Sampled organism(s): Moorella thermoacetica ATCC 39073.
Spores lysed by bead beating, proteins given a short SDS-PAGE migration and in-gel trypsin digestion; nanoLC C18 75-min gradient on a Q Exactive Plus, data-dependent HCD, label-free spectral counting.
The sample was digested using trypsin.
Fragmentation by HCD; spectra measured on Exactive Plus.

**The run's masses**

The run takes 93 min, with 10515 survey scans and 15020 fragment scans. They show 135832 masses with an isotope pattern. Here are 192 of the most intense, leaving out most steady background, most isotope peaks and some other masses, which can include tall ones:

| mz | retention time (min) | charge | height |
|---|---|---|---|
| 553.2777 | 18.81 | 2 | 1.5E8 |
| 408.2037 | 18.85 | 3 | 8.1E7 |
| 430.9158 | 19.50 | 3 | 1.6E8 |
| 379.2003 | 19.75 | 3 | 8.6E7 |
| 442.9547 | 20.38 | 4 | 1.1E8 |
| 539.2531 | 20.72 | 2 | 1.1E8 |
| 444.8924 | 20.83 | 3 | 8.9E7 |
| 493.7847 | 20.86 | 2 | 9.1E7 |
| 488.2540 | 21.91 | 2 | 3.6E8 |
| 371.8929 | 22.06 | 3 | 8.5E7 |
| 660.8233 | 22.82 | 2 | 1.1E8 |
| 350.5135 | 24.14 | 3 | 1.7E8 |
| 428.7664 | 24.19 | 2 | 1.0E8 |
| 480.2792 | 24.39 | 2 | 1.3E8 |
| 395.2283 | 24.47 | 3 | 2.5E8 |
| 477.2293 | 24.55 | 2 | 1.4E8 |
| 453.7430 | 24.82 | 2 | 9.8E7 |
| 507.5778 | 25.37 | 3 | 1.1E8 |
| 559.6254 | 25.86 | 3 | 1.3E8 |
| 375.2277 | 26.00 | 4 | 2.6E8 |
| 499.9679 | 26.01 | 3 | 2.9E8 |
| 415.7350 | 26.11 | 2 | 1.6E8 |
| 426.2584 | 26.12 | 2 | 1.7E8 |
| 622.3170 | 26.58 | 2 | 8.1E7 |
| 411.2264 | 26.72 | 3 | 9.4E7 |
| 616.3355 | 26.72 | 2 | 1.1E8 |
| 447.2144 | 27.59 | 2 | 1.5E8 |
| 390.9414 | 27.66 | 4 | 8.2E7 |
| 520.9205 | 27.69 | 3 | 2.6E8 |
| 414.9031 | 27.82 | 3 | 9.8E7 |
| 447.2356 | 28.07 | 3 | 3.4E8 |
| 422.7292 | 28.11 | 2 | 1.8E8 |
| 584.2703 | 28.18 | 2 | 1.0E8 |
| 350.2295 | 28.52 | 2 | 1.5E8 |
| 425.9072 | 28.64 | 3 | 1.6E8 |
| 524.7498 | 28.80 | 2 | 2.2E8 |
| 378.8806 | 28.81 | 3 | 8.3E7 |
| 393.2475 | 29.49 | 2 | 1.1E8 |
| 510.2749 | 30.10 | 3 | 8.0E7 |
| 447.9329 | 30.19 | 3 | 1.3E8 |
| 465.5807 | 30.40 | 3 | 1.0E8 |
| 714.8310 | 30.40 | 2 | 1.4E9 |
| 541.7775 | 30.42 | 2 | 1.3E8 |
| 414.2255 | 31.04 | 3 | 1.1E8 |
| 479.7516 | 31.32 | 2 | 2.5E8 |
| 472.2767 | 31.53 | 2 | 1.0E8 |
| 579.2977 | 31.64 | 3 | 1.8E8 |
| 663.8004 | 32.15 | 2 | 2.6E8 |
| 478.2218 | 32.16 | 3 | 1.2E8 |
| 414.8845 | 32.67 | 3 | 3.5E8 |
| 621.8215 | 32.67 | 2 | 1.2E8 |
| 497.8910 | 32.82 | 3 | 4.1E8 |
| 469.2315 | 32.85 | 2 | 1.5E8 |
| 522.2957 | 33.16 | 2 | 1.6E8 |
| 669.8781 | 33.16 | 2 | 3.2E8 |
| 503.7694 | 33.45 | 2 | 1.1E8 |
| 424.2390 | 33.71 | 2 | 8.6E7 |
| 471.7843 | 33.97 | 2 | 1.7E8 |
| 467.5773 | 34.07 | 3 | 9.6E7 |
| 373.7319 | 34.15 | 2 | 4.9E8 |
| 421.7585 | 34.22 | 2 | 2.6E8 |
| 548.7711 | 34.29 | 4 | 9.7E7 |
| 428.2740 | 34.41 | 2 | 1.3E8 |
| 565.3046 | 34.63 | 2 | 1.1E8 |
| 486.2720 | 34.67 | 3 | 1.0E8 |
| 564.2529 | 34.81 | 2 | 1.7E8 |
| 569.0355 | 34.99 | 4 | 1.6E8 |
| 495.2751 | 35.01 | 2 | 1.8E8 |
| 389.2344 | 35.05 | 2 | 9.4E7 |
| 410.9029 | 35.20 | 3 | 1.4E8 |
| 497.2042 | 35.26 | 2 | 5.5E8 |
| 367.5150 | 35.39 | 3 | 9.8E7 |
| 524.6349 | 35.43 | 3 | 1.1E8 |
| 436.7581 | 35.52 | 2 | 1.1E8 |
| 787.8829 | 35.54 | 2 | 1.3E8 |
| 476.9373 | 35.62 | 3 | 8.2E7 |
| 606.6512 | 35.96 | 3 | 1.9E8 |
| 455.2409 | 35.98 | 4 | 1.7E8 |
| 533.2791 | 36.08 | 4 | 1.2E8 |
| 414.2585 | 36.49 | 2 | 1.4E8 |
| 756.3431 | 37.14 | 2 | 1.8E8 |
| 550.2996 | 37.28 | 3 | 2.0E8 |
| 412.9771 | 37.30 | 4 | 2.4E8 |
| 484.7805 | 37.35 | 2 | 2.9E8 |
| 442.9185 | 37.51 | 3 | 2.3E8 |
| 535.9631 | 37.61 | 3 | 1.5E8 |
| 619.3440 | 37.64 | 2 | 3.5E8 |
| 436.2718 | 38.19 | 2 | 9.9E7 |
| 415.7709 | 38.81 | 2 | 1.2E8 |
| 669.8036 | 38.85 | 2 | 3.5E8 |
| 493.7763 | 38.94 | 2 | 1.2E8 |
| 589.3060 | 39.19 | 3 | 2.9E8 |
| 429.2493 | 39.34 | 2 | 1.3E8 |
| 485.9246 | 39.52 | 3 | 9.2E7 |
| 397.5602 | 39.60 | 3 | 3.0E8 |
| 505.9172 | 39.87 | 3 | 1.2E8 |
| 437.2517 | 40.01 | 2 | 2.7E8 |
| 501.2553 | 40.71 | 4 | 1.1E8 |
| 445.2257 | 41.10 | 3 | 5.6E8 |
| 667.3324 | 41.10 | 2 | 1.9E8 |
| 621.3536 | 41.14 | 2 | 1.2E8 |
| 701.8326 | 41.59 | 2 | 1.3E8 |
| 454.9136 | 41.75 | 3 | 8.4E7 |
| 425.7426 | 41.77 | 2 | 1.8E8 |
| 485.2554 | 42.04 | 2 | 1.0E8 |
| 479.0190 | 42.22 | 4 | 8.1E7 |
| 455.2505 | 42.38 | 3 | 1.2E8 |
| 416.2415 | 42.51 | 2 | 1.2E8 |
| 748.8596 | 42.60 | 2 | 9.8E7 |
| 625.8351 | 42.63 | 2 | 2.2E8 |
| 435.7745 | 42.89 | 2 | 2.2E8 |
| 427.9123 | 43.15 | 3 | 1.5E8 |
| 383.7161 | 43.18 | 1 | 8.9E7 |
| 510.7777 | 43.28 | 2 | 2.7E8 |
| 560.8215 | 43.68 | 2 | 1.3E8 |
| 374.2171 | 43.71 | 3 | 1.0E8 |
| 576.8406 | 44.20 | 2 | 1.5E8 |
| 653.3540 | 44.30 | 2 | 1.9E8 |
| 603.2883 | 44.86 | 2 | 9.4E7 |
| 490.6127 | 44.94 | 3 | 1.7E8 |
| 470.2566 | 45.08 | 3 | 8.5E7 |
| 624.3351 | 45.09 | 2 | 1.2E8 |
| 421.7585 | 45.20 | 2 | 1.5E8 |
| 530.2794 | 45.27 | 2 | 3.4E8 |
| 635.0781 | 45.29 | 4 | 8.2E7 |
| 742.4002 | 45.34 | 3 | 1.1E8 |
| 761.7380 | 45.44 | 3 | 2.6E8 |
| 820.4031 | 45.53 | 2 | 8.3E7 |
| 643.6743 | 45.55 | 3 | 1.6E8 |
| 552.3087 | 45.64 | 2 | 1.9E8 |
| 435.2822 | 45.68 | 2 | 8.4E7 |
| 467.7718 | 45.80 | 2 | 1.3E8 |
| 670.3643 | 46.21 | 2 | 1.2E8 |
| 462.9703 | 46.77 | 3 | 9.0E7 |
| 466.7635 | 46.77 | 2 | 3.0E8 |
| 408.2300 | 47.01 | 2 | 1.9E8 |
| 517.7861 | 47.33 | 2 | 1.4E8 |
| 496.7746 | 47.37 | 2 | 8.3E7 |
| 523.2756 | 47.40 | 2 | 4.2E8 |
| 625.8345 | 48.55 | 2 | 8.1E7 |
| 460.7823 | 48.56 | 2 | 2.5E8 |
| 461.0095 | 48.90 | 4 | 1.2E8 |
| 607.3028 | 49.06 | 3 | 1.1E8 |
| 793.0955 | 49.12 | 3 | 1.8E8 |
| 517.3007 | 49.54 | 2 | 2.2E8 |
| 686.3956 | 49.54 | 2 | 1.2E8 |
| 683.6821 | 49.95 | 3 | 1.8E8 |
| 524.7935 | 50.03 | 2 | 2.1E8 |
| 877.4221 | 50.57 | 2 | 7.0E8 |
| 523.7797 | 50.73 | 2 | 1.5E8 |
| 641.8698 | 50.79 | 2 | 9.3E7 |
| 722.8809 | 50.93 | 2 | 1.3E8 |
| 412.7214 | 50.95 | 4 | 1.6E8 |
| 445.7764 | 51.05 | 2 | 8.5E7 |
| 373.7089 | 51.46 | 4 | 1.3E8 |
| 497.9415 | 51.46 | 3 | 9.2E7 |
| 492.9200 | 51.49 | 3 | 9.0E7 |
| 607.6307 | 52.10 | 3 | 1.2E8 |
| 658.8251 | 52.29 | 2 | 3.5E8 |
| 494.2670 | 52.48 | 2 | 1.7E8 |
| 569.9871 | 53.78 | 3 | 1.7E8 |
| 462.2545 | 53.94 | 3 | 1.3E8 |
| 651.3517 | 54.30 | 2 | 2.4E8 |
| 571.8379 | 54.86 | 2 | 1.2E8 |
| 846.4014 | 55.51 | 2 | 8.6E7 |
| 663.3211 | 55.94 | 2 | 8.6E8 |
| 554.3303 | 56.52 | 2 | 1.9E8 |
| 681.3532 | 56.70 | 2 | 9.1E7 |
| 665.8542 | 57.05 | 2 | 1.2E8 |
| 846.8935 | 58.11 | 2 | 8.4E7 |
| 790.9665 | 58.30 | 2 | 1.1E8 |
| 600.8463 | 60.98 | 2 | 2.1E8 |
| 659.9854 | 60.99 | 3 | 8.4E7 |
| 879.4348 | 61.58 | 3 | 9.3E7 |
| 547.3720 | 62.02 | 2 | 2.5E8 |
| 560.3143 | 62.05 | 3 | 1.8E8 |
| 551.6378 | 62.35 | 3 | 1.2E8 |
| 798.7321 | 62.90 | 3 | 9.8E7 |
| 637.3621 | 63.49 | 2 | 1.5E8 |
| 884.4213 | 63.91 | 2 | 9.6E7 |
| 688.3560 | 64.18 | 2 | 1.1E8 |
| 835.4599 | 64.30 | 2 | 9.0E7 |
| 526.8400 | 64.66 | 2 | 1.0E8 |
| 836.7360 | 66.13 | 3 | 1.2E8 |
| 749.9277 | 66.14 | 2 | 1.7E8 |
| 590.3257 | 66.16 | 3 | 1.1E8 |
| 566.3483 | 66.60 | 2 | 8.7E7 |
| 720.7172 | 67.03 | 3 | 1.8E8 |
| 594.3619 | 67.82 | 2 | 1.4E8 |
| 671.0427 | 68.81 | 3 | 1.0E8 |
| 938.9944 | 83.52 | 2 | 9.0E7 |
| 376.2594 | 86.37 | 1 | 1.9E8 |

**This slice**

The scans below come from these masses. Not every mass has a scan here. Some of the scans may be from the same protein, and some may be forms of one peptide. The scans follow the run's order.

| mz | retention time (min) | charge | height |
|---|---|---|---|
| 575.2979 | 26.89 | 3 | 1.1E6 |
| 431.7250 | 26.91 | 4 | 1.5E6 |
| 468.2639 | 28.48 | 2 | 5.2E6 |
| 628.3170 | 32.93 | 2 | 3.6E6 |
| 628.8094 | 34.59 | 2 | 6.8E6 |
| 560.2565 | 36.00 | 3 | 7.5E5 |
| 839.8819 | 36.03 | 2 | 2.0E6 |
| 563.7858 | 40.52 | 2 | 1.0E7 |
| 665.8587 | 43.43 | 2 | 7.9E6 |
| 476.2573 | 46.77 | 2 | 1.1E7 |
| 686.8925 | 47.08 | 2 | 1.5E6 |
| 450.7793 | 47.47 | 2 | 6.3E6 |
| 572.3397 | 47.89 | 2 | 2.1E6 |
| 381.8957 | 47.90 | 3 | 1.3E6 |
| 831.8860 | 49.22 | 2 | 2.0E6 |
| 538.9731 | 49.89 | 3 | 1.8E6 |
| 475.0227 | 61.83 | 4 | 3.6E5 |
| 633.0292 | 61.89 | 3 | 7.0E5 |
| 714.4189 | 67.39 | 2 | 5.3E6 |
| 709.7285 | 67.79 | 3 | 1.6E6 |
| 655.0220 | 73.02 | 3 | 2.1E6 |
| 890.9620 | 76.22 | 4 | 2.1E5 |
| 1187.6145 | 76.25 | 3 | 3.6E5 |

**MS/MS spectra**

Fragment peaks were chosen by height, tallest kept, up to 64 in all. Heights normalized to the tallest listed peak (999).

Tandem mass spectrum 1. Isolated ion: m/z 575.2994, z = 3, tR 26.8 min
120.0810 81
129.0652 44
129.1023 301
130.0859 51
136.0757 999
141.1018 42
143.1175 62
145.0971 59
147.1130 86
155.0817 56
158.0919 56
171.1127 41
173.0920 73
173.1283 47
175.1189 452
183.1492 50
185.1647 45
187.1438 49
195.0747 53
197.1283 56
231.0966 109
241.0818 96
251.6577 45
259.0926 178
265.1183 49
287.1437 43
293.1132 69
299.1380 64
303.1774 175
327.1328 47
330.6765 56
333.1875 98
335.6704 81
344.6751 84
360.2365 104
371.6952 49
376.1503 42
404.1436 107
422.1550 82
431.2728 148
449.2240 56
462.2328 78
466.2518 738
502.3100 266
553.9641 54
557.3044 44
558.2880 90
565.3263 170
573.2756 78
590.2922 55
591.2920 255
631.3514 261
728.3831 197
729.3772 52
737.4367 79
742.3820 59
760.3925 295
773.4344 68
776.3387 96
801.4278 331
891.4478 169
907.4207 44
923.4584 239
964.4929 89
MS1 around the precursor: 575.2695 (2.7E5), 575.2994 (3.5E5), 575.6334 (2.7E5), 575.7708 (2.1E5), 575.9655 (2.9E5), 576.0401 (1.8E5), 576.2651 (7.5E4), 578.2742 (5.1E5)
Assigned peaks: 175.1189 y1 | 360.2365 y3 | 431.2728 y4 | 502.3100 y5 | 251.6577 y5++ | 631.3514 y6 | 760.3925 y7 | 923.4584 y8 | 462.2328 y8++ | 591.2920 b5 | 344.6751 b6++ | 801.4278 b7 | 964.4929 b8 | 158.0919 y1-NH3 | 742.3820 y7-H2O | 371.6952 y7-H2O++ | 573.2756 b5-H2O | 287.1437 b5-H2O++ | 335.6704 b6-H2O++ | 773.4344 a7 | 553.9641 precursor-CH4SO+++ | 129.0652 internal AG | 231.0966 internal EE-CO | 241.0818 internal EE-H2O | 259.0926 internal EE | 265.1183 internal YE-CO | 293.1132 internal YE | 404.1436 internal YEE-H2O | 422.1550 internal YEE | 136.0757 immonium Y
Peptide: LRSM(+15.99)SPLYEEAAGKR
Est. probability: 99%

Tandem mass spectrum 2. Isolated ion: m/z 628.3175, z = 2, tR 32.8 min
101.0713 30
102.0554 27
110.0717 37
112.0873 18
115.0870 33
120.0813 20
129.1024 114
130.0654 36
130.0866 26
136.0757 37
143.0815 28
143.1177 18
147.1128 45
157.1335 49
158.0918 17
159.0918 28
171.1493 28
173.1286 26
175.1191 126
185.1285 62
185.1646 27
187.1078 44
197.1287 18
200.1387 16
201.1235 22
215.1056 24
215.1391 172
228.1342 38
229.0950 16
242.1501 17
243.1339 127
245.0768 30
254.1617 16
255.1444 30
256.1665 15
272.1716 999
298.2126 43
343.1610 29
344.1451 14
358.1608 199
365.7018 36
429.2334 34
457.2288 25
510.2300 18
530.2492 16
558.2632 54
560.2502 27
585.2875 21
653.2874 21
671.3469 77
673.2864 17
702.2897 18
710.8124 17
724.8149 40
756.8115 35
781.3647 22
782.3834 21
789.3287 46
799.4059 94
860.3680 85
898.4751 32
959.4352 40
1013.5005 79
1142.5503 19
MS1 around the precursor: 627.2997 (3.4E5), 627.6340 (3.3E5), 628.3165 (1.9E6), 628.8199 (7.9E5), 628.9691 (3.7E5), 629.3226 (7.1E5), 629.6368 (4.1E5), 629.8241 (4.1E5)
Assigned peaks: 175.1191 y1 | 272.1716 y2 | 558.2632 y5 | 671.3469 y6 | 799.4059 y7 | 898.4751 y8 | 1013.5005 y9 | 1142.5503 y10 | 243.1339 b2 | 358.1608 b3 | 457.2288 b4 | 585.2875 b5 | 158.0918 y1-NH3 | 254.1617 y2-H2O | 255.1444 y2-NH3 | 782.3834 y7-NH3 | 215.1391 a2 | 429.2334 a4 | 200.1387 internal VQ-CO | 228.1342 internal VQ | 242.1501 internal QL | 245.0768 internal ED | 343.1610 internal DVQ | 344.1451 internal EDV | 101.0713 immonium Q | 102.0554 immonium E | 112.0873 immonium R-NH3
Peptide: IEDVQLNGDPR
Est. probability: 99%

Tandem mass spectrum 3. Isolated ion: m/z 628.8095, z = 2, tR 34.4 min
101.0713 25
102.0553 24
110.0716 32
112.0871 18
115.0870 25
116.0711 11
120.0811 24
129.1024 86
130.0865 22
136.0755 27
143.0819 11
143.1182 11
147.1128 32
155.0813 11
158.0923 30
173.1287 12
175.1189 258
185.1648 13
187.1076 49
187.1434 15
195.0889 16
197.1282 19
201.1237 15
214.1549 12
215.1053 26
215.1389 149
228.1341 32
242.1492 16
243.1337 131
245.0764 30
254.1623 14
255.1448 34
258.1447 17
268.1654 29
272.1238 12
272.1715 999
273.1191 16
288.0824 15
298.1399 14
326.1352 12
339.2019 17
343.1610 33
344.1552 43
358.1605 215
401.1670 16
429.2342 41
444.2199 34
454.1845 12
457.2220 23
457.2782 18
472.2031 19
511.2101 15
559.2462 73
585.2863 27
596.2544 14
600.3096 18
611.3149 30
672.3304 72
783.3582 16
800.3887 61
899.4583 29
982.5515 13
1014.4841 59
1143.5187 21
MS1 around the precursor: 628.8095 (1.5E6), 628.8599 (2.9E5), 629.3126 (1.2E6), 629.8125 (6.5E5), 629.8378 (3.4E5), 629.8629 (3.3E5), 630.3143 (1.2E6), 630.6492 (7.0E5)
Compared with scan 2, this peptide measures about 0.98 Da heavier. The peaks in common include that scan's b2, b3, b5, y1 and y2. Moved by the same mass: scan 2's y5 to 559.2462, y6 to 672.3304, y7 to 800.3887, y8 to 899.4583, y9 to 1014.4841.
Assigned peaks: 175.1189 y1 | 272.1715 y2 | 444.2199 y4 | 559.2462 y5 | 672.3304 y6 | 800.3887 y7 | 899.4583 y8 | 1014.4841 y9 | 1143.5187 y10 | 243.1337 b2 | 358.1605 b3 | 585.2863 b5 | 158.0923 y1-NH3 | 254.1623 y2-H2O | 255.1448 y2-NH3 | 783.3582 y7-NH3 | 215.1389 a2 | 214.1549 internal QL-CO | 228.1341 internal VQ | 242.1492 internal QL | 245.0764 internal ED | 288.0824 internal N(+0.98)GD | 343.1610 internal DVQ | 401.1670 internal LN(+0.98)GD | 472.2031 internal EDVQ | 101.0713 immonium Q | 102.0553 immonium E | 112.0871 immonium R-NH3
Peptide: IEDVQLN(+0.98)GDPR
Est. probability: 99%

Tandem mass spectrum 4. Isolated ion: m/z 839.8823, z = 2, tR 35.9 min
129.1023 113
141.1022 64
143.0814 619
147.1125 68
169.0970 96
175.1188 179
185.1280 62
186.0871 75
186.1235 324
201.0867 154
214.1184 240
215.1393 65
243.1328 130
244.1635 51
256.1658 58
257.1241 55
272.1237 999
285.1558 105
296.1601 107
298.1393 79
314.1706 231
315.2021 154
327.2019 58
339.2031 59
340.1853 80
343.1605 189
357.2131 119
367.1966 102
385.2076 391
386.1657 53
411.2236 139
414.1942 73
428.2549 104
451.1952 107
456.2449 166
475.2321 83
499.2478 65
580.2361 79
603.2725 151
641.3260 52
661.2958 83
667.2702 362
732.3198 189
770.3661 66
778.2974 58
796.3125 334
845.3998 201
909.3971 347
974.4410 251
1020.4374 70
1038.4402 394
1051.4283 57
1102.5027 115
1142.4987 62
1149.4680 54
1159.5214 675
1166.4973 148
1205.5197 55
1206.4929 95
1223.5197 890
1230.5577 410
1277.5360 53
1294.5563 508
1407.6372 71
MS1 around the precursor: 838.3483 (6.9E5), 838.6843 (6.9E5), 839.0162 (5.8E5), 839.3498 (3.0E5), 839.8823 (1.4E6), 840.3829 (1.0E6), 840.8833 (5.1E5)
Assigned peaks: 175.1188 y1 | 451.1952 y3 | 580.2361 y4 | 667.2702 y5 | 796.3125 y6 | 909.3971 y7 | 1038.4402 y8 | 1166.4973 y9 | 1223.5197 y10 | 1294.5563 y11 | 1407.6372 y12 | 143.0814 b2 | 272.1237 b3 | 385.2076 b4 | 456.2449 b5 | 641.3260 b7 | 770.3661 b8 | 603.2725 y5-CH4SO | 732.3198 y6-CH4SO | 778.2974 y6-H2O | 845.3998 y7-CH4SO | 974.4410 y8-CH4SO | 1020.4374 y8-H2O | 1102.5027 y9-CH4SO | 1149.4680 y9-NH3 | 1159.5214 y10-CH4SO | 1205.5197 y10-H2O | 1206.4929 y10-NH3 | 1230.5577 y11-CH4SO | 1277.5360 y11-NH3 | 367.1966 b4-H2O | 357.2131 a4 | 185.1280 internal LA | 186.0871 internal GQ | 201.0867 internal AE | 215.1393 internal EL-CO | 243.1328 internal EL | 257.1241 internal AGQ | 296.1601 internal AEL-H2O | 314.1706 internal AEL | 386.1657 internal AGQE
Peptide: AAELAGQELESEM(+15.99)ER
Est. probability: 99%
Probably mixed in: NVAEINAVQC(+57.02)M(+15.99)GC(+57.02)GTC(+57.02)AGEC(+57.02)PAK, charge 3, m/z 838.35; its peaks: 147.1125 y1 | 214.1184 b2 | 285.1558 b3 | 315.2021 y3 | 475.2321 y4 | 661.2958 y6

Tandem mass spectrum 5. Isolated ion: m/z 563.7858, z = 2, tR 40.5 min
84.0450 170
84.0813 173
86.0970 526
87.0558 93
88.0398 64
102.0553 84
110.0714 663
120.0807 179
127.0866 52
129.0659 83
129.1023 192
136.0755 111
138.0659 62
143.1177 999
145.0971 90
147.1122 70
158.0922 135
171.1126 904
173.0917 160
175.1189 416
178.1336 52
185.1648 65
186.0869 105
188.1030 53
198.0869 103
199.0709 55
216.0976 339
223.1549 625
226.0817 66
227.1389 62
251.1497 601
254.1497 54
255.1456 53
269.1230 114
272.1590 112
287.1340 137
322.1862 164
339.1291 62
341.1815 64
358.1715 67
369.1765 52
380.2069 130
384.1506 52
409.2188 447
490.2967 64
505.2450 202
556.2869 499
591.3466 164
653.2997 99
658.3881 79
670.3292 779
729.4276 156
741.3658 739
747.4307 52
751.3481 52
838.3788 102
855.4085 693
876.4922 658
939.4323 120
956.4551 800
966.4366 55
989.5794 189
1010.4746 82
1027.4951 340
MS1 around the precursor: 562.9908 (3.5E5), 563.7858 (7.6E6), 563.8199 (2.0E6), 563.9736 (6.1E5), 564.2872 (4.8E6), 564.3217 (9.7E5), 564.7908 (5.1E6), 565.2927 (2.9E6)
Assigned peaks: 175.1189 y1 | 322.1862 y2 | 409.2188 y3 | 556.2869 y4 | 670.3292 y5 | 741.3658 y6 | 855.4085 y7 | 956.4551 y8 | 1027.4951 y9 | 171.1126 b2 | 272.1590 b3 | 158.0922 y1-NH3 | 653.2997 y5-NH3 | 838.3788 y7-NH3 | 939.4323 y8-NH3 | 1010.4746 y9-NH3 | 505.2450 y9-H2O++ | 254.1497 b3-H2O | 369.1765 b4-NH3 | 143.1177 a2 | 145.0971 internal AT-CO | 173.0917 internal AT | 186.0869 internal NA | 188.1030 internal TN-CO | 198.0869 internal TN-H2O | 216.0976 internal TN | 269.1230 internal ATN-H2O | 287.1340 internal ATN | 358.1715 internal ATNA | 87.0558 immonium N | 120.0807 immonium F
Peptide: VATNANFSFR
Est. probability: 99%

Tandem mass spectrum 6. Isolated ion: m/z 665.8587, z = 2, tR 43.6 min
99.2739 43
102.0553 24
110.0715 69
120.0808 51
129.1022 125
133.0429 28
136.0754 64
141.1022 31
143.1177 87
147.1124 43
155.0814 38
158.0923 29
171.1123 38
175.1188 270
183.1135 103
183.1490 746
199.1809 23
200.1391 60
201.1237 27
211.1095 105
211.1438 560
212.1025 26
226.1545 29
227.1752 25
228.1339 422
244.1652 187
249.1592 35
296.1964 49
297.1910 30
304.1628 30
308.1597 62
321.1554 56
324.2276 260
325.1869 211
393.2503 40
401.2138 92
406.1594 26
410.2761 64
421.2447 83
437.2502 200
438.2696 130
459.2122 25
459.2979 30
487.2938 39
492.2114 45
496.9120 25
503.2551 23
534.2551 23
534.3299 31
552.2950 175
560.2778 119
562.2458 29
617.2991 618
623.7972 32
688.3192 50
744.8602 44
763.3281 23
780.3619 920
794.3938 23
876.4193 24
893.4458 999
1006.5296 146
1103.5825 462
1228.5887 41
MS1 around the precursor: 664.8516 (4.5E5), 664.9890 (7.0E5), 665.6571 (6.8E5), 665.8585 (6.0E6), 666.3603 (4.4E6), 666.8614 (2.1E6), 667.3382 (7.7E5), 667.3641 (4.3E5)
Assigned peaks: 175.1188 y1 | 304.1628 y2 | 503.2551 y4 | 560.2778 y5 | 617.2991 y6 | 780.3619 y7 | 893.4458 y8 | 1006.5296 y9 | 1103.5825 y10 | 552.2950 y10++ | 228.1339 b2 | 325.1869 b3 | 438.2696 b4 | 158.0923 y1-NH3 | 763.3281 y7-NH3 | 876.4193 y8-NH3 | 211.1095 b2-NH3 | 308.1597 b3-NH3 | 421.2447 b4-NH3 | 534.3299 b5-NH3 | 200.1391 a2 | 297.1910 a3 | 410.2761 a4 | 183.1490 internal PI-CO | 199.1809 internal IL-CO | 211.1438 internal PI | 212.1025 internal NP | 227.1752 internal IL | 324.2276 internal PIL | 487.2938 internal PILY | 102.0553 immonium E | 136.0754 immonium Y
Peptide: INPILYGGAQER
Est. probability: 99%

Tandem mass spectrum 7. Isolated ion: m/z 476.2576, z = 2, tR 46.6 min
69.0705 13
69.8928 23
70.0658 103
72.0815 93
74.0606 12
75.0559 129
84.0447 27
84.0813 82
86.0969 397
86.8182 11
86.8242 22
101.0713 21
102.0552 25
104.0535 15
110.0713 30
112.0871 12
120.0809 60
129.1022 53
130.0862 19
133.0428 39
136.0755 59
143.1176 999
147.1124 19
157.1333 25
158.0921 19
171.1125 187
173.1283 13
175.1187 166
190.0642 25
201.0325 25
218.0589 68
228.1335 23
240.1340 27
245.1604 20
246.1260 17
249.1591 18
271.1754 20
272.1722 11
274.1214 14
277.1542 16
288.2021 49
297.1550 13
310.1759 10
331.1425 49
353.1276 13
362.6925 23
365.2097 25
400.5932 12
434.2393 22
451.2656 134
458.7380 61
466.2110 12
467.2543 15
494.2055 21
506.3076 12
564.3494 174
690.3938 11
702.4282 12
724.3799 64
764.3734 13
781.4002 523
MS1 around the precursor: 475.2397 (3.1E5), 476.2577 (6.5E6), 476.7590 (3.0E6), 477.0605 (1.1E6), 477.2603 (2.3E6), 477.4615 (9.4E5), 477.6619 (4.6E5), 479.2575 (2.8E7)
Assigned peaks: 175.1187 y1 | 288.2021 y2 | 451.2656 y3 | 564.3494 y4 | 724.3799 y5 | 362.6925 y5++ | 781.4002 y6 | 171.1125 b2 | 228.1335 b3 | 158.0921 y1-NH3 | 271.1754 y2-NH3 | 434.2393 y3-NH3 | 764.3734 y6-NH3 | 143.1176 a2 | 467.2543 precursor-H2O++ | 190.0642 internal GC(+57.02)-CO | 218.0589 internal GC(+57.02) | 246.1260 internal C(+57.02)L-CO | 249.1591 internal LY-CO | 274.1214 internal C(+57.02)L | 277.1542 internal LY | 331.1425 internal IGC(+57.02) | 494.2055 internal GC(+57.02)LY | 86.0969 immonium L/I | 112.0871 immonium R-NH3 | 133.0428 immonium C(cam) | 136.0755 immonium Y
Peptide: GIGC(+57.02)LYIR
Est. probability: 99%

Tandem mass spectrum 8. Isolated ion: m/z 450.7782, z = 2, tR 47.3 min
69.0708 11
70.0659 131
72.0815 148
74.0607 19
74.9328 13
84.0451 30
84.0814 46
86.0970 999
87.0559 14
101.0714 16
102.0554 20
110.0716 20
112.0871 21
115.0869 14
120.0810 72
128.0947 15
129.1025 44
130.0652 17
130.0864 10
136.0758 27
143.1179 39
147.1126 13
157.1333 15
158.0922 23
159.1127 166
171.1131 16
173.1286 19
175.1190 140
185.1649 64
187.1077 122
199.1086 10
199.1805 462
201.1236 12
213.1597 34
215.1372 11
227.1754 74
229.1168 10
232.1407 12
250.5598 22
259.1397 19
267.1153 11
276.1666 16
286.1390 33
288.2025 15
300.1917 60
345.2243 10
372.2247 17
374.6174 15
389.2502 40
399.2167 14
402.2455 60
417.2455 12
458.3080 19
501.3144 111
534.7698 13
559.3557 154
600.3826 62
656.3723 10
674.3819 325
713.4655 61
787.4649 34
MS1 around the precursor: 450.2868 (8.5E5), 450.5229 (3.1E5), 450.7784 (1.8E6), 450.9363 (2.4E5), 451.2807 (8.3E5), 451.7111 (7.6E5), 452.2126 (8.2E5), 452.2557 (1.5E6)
Assigned peaks: 175.1190 y1 | 276.1666 y2 | 389.2502 y3 | 559.3557 y5 | 674.3819 y6 | 787.4649 y7 | 227.1754 b2 | 158.0922 y1-NH3 | 259.1397 y2-NH3 | 372.2247 y3-NH3 | 656.3723 y6-H2O | 199.1805 a2 | 143.1179 internal GI-CO | 171.1131 internal GI | 201.1236 internal ID-CO | 215.1372 internal LT | 229.1168 internal ID | 286.1390 internal IDG | 74.0607 immonium T | 86.0970 immonium L/I | 112.0871 immonium R-NH3
Peptide: LIDGILTR
Est. probability: 99%
Probably mixed in: SVLVVGLGR, charge 2, m/z 450.29; its peaks: 187.1077 b2 | 232.1407 y2 | 300.1917 b3 | 345.2243 y3 | 402.2455 y4 | 501.3144 y5 | 600.3826 y6 | 713.4655 y7

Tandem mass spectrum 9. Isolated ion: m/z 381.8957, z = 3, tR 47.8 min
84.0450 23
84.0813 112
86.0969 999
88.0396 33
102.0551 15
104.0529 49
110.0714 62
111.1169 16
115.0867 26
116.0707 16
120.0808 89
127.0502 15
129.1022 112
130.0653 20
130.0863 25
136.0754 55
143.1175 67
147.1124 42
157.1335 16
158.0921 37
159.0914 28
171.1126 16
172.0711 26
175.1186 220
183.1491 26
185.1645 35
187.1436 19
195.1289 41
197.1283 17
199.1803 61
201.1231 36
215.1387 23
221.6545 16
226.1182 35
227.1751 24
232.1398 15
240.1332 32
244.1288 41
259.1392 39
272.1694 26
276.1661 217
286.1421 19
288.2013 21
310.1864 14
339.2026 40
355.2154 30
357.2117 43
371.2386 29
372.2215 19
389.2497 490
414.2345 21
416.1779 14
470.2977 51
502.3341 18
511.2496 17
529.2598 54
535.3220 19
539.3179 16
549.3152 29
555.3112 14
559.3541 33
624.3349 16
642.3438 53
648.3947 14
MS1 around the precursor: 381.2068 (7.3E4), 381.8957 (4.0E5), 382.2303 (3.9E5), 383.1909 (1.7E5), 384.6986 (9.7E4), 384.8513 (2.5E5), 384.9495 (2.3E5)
Relative to scan 8, this peptide measures about 243.12 Da heavier. Shared peaks include scan 8's y1, y2, y3 and y5. Moved by the same mass: scan 8's b2 to 470.2977 (b4 here).
Assigned peaks: 175.1186 y1 | 276.1661 y2 | 389.2497 y3 | 195.1289 y3++ | 502.3341 y4 | 559.3541 y5 | 244.1288 b2 | 357.2117 b3 | 470.2977 b4 | 642.3438 b6 | 158.0921 y1-NH3 | 259.1392 y2-NH3 | 371.2386 y3-H2O | 372.2215 y3-NH3 | 226.1182 b2-H2O | 339.2026 b3-H2O | 624.3349 b6-H2O | 88.0396 a1 | 143.1175 internal GI-CO | 171.1126 internal GI | 187.1436 internal LT-CO | 197.1283 internal LT-H2O | 199.1803 internal LI-CO | 215.1387 internal LT | 227.1751 internal LI | 84.0813 immonium K-NH3 | 86.0969 immonium L/I
Peptide: DKLIDGILTR
Est. probability: 99%

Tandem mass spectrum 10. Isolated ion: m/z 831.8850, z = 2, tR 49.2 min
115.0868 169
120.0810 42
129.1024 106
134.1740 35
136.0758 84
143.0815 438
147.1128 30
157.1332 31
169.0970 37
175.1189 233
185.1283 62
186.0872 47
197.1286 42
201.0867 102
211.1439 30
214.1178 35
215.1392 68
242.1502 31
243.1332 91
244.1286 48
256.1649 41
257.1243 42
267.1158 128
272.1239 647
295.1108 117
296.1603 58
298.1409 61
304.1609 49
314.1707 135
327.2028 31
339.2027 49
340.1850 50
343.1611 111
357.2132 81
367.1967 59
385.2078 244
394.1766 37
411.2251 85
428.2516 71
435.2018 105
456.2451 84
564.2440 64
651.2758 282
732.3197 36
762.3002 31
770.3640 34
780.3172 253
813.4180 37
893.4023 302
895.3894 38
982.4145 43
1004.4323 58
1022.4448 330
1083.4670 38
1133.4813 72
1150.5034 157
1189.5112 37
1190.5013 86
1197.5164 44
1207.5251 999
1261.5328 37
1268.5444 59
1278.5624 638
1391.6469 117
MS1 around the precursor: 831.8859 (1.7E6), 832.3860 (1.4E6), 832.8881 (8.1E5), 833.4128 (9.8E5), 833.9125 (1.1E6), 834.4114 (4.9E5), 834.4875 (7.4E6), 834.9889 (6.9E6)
Relative to scan 4, the neutral mass is about 15.99 Da lighter. Recurring here: that scan's b2, b3, b4, b5, b8 and y1. Moved by the same mass: that scan's y3 to 435.2018, y4 to 564.2440, y5 to 651.2758, y6 to 780.3172, y7 to 893.4023.
Assigned peaks: 175.1189 y1 | 304.1609 y2 | 435.2018 y3 | 564.2440 y4 | 651.2758 y5 | 780.3172 y6 | 893.4023 y7 | 1022.4448 y8 | 1150.5034 y9 | 1207.5251 y10 | 1278.5624 y11 | 1391.6469 y12 | 143.0815 b2 | 272.1239 b3 | 385.2078 b4 | 456.2451 b5 | 770.3640 b8 | 1004.4323 y8-H2O | 1133.4813 y9-NH3 | 1189.5112 y10-H2O | 1190.5013 y10-NH3 | 1261.5328 y11-NH3 | 367.1967 b4-H2O | 115.0868 a2 | 244.1286 a3 | 357.2132 a4 | 428.2516 a5 | 157.1332 internal LA-CO | 185.1283 internal LA | 186.0872 internal GQ | 201.0867 internal AE | 215.1392 internal EL-CO | 242.1502 internal LAG | 243.1332 internal EL | 257.1243 internal AGQ | 296.1603 internal AEL-H2O | 314.1707 internal AEL
Peptide: AAELAGQELESEMER
Est. probability: 99%

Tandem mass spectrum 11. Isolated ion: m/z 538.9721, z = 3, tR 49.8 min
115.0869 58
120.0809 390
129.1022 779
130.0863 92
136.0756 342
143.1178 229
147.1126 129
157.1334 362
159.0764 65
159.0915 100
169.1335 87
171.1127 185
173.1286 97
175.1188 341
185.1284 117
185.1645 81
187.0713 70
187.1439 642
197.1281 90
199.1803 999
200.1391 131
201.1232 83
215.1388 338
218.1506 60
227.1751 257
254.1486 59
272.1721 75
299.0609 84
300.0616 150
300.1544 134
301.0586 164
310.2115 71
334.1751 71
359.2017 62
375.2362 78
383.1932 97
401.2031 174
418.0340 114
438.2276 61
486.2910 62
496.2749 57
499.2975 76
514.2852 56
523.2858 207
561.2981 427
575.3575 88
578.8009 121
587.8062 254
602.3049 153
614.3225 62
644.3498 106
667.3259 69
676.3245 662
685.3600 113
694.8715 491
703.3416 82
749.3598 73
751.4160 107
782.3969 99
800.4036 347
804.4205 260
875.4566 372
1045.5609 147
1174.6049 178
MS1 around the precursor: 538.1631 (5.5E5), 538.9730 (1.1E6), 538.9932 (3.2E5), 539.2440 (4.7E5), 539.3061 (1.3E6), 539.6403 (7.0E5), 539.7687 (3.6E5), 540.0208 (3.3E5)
Assigned peaks: 175.1188 y1 | 751.4160 y13++ | 200.1391 a2 | 136.0756 immonium Y
Peptide: INPILYGGAQERKR
Est. probability: 30%

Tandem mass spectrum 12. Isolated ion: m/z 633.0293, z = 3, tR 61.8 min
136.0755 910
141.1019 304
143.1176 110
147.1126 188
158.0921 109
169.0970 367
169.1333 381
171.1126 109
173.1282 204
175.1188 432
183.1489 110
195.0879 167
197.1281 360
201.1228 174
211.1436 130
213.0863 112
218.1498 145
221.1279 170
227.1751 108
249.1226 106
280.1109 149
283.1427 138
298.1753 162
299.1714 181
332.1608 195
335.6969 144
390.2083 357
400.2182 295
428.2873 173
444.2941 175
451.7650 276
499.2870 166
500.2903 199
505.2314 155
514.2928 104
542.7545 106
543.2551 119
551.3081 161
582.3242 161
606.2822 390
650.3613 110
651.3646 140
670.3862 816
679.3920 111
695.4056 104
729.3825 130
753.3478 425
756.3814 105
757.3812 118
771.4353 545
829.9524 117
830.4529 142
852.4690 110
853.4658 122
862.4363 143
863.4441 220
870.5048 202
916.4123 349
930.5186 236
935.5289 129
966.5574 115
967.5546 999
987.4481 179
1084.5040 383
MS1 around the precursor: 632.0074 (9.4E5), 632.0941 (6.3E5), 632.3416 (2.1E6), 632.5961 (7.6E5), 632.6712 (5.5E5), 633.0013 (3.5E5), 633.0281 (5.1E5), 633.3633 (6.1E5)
Assigned peaks: 175.1188 y1 | 444.2941 y4 | 670.3862 y6 | 335.6969 y6++ | 771.4353 y7 | 870.5048 y8 | 967.5546 y9 | 195.0879 b2 | 930.5186 b8 | 514.2928 b9++ | 158.0921 y1-NH3 | 551.3081 b5-H2O | 400.2182 b7-H2O++ | 298.1753 internal PVT
Peptide: HGFKVTFLPVTPEGLVR
Est. probability: 90%

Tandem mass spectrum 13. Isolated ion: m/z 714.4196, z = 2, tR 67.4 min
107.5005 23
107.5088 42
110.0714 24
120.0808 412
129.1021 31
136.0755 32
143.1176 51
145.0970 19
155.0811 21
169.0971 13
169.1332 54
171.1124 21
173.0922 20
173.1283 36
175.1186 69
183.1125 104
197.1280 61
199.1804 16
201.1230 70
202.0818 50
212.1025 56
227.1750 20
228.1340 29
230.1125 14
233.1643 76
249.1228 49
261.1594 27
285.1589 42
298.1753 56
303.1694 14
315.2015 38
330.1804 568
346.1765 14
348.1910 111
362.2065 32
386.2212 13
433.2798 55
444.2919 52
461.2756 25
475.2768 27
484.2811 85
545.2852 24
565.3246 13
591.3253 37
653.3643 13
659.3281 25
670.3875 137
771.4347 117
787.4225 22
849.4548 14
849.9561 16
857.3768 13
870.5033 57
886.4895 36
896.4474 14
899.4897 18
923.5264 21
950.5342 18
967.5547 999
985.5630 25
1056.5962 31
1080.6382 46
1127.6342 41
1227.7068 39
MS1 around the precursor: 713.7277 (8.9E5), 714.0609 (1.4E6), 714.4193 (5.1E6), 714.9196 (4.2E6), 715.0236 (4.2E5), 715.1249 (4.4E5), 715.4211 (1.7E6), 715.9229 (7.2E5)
Relative to scan 12, the neutral mass is about 469.24 Da lighter. Shared peaks include scan 12's y1, y4, y6, y7, y8 and y9. Shifted by that mass: that scan's b8 to 461.2756 (b4 here).
Assigned peaks: 175.1186 y1 | 444.2919 y4 | 670.3875 y6 | 771.4347 y7 | 386.2212 y7++ | 870.5033 y8 | 967.5547 y9 | 484.2811 y9++ | 1080.6382 y10 | 1227.7068 y11 | 201.1230 b2 | 348.1910 b3 | 461.2756 b4 | 653.3643 y6-NH3 | 950.5342 y9-NH3 | 475.2768 y9-H2O++ | 183.1125 b2-H2O | 330.1804 b3-H2O | 173.1283 a2 | 433.2798 a4 | 143.1176 internal GL-CO | 169.1332 internal PV-CO | 171.1124 internal GL | 197.1280 internal PV | 233.1643 internal FL-CO | 249.1228 internal TF | 261.1594 internal FL | 298.1753 internal PVT | 362.2065 internal TFL | 120.0808 immonium F
Peptide: VTFLPVTPEGLVR
Est. probability: 99%
Probably mixed in: ATGIVDVENLAAVVKNPAAMR, charge 3, m/z 713.73; its peaks: 173.0922 b2 | 230.1125 b3 | 545.2852 y5 | 659.3281 y6 | 787.4225 y7 | 886.4895 y8 | 985.5630 y9 | 1056.5962 y10 | 1127.6342 y11

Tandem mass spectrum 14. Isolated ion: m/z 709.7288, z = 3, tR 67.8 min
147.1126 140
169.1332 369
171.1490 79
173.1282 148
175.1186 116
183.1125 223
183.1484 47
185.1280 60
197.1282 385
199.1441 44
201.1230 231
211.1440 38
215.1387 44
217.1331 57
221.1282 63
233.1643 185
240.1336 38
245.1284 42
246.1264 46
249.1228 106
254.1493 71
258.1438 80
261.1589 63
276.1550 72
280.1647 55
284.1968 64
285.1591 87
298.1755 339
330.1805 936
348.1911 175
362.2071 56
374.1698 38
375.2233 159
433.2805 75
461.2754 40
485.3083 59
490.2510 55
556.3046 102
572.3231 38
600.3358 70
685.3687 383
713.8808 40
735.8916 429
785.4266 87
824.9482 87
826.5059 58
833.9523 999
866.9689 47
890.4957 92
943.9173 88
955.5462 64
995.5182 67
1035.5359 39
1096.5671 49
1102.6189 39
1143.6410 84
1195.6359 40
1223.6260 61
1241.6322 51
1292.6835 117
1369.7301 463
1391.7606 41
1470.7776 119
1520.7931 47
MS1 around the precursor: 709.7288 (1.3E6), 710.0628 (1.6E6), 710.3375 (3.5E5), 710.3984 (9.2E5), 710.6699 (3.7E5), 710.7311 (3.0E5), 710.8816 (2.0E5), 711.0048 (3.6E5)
Relative to scan 13, this peptide measures about 699.34 Da heavier. The peaks in common include scan 13's b2, b3 and b4. Shifted by that mass, divided by the ion's charge: that scan's y4 to 1143.6410 (y10 here), y6 to 1369.7301 (y12 here), y7 to 1470.7776 (y13 here), y7++ to 735.8916 (y13++ here), y9++ to 833.9523 (y15++ here).
Assigned peaks: 147.1126 y1 | 276.1550 y2 | 375.2233 y3 | 490.2510 y4 | 1143.6410 y10 | 572.3231 y10++ | 1369.7301 y12 | 685.3687 y12++ | 1470.7776 y13 | 735.8916 y13++ | 785.4266 y14++ | 833.9523 y15++ | 890.4957 y16++ | 201.1230 b2 | 348.1911 b3 | 461.2754 b4 | 258.1438 y2-H2O | 824.9482 y15-H2O++ | 183.1125 b2-H2O | 330.1805 b3-H2O | 173.1282 a2 | 433.2805 a4 | 169.1332 internal PV-CO | 183.1484 internal LP-CO | 197.1282 internal PV | 211.1440 internal LP | 221.1282 internal TF-CO | 233.1643 internal FL-CO | 249.1228 internal TF | 261.1589 internal FL | 280.1647 internal PVT-H2O | 298.1755 internal PVT | 362.2071 internal TFL
Peptide: VTFLPVTPEGLVRVEDVEK
Est. probability: 99%

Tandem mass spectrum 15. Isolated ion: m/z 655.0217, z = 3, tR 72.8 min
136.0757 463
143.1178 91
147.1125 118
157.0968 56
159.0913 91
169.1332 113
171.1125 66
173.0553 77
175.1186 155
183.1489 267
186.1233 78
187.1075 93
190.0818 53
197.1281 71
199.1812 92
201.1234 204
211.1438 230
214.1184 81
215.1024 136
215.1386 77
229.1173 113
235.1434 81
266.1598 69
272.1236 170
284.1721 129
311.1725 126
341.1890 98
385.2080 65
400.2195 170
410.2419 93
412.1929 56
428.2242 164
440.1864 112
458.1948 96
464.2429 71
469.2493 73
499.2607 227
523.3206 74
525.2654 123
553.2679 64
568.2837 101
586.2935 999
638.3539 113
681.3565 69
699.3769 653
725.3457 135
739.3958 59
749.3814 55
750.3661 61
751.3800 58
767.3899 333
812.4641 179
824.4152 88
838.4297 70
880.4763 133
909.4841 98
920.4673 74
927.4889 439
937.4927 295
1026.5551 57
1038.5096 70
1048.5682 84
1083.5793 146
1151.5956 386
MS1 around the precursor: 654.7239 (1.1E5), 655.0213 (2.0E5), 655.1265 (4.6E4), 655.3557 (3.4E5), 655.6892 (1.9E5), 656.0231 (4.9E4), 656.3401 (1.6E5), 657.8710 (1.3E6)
Assigned peaks: 147.1125 y1 | 284.1721 y2 | 341.1890 y3 | 428.2242 y4 | 499.2607 y5 | 586.2935 y6 | 699.3769 y7 | 812.4641 y8 | 927.4889 y9 | 464.2429 y9++ | 1026.5551 y10 | 1083.5793 y11 | 211.1438 b2 | 523.3206 b5 | 638.3539 b6 | 767.3899 b7 | 880.4763 b8 | 937.4927 b9 | 1151.5956 b11 | 266.1598 y2-H2O | 568.2837 y6-H2O | 681.3565 y7-H2O | 909.4841 y9-H2O | 749.3814 b7-H2O | 750.3661 b7-NH3 | 920.4673 b9-NH3 | 183.1489 a2 | 739.3958 a7 | 143.1178 internal LG-CO | 157.0968 internal GV | 169.1332 internal PV-CO | 171.1125 internal LG | 186.1233 internal VN-CO | 187.1075 internal VD-CO | 197.1281 internal PV | 201.1234 internal LS | 214.1184 internal VN | 215.1024 internal VD | 229.1173 internal DL | 272.1236 internal GVD | 311.1725 internal PVN | 385.2080 internal LGVD | 410.2419 internal PVNV | 525.2654 internal PVNVD
Peptide: LPVNVDELGVDLLSASGHK
Est. probability: 99%

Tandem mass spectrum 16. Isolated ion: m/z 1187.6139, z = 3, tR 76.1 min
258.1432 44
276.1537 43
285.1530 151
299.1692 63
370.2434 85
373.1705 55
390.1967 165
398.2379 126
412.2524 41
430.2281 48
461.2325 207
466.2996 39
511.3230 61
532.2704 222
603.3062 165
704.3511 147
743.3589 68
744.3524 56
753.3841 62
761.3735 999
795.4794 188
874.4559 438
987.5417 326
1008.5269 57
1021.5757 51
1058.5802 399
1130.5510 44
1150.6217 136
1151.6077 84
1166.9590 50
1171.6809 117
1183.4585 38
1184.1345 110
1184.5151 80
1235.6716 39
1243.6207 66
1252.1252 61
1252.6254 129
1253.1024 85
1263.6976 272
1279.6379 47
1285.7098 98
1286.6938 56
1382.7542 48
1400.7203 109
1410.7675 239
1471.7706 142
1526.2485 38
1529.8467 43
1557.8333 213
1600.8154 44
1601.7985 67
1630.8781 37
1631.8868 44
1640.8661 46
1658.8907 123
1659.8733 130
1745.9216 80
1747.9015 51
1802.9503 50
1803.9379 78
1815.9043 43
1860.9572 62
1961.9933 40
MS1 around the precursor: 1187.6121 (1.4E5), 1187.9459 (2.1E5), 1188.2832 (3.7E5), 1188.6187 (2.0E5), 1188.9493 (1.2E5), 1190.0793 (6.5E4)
Assigned peaks: 276.1537 y2 | 390.1967 y3 | 461.2325 y4 | 532.2704 y5 | 603.3062 y6 | 704.3511 y7 | 761.3735 y8 | 874.4559 y9 | 987.5417 y10 | 1058.5802 y11 | 1285.7098 y13 | 1400.7203 y14 | 1471.7706 y15 | 1600.8154 y16 | 1815.9043 y19 | 285.1530 b3 | 398.2379 b4 | 511.3230 b5 | 795.4794 b8 | 1021.5757 b10 | 1150.6217 b11 | 1263.6976 b12 | 1410.7675 b13 | 1557.8333 b14 | 1658.8907 b15 | 1745.9216 b16 | 1802.9503 b17 | 1252.1252 b24++ | 258.1432 y2-H2O | 373.1705 y3-NH3 | 743.3589 y8-H2O | 744.3524 y8-NH3 | 1640.8661 b15-H2O | 1243.6207 b24-NH3++ | 370.2434 a4 | 1529.8467 a14 | 1630.8781 a15 | 299.1692 internal ANL | 412.2524 internal ANLI | 1252.6254 b24++ 13C | 1631.8868 a15 13C
Peptide: VANLIGARPEEIFFTSGGTEADNLALIGTAAANEK
Est. probability: 99%

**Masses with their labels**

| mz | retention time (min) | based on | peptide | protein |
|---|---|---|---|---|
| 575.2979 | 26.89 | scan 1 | LRSM(+15.99)SPLYEEAAGKR | iscS |
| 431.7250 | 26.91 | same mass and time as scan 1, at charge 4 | LRSM(+15.99)SPLYEEAAGKR | iscS |
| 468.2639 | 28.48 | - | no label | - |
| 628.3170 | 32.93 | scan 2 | IEDVQLNGDPR | iscS |
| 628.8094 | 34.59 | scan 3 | IEDVQLN(+0.98)GDPR | iscS |
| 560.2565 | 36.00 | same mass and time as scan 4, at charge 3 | AAELAGQELESEM(+15.99)ER | iscS |
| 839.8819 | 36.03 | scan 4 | AAELAGQELESEM(+15.99)ER | iscS |
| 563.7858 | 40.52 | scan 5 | VATNANFSFR | iscS |
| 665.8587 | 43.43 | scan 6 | INPILYGGAQER | iscS |
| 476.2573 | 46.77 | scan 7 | GIGC(+57.02)LYIR | iscS |
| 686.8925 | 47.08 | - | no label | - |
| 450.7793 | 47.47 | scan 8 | LIDGILTR | iscS |
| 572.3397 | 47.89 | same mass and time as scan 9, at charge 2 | DKLIDGILTR | iscS |
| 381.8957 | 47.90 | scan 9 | DKLIDGILTR | iscS |
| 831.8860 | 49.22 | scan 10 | AAELAGQELESEMER | iscS |
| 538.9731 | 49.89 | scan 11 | INPILYGGAQERKR (only a guess) | iscS, if the peptide is right |
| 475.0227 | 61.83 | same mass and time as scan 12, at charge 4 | HGFKVTFLPVTPEGLVR | iscS |
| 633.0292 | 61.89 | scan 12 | HGFKVTFLPVTPEGLVR | iscS |
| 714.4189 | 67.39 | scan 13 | VTFLPVTPEGLVR | iscS |
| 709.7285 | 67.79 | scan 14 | VTFLPVTPEGLVRVEDVEK | iscS |
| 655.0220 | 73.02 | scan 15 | LPVNVDELGVDLLSASGHK | iscS |
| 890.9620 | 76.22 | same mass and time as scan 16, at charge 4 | VANLIGARPEEIFFTSGGTEADNLALIGTAAANEK | iscS |
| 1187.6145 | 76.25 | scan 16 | VANLIGARPEEIFFTSGGTEADNLALIGTAAANEK | iscS |

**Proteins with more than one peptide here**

- Scans 1, 2, 3, 4, 5, 6, 7, 8, 9, 10, 12, 13, 14, 15 and 16: 13 peptides of Cysteine desulfurase IscS (iscS, Q2RHY5). These scans cover residues 55-89, 114-136, 185-203, 209-216, 221-232, 250-264, 270-290, 293-302 and 378-392 of its 392 residues. Scan 11 may belong here too.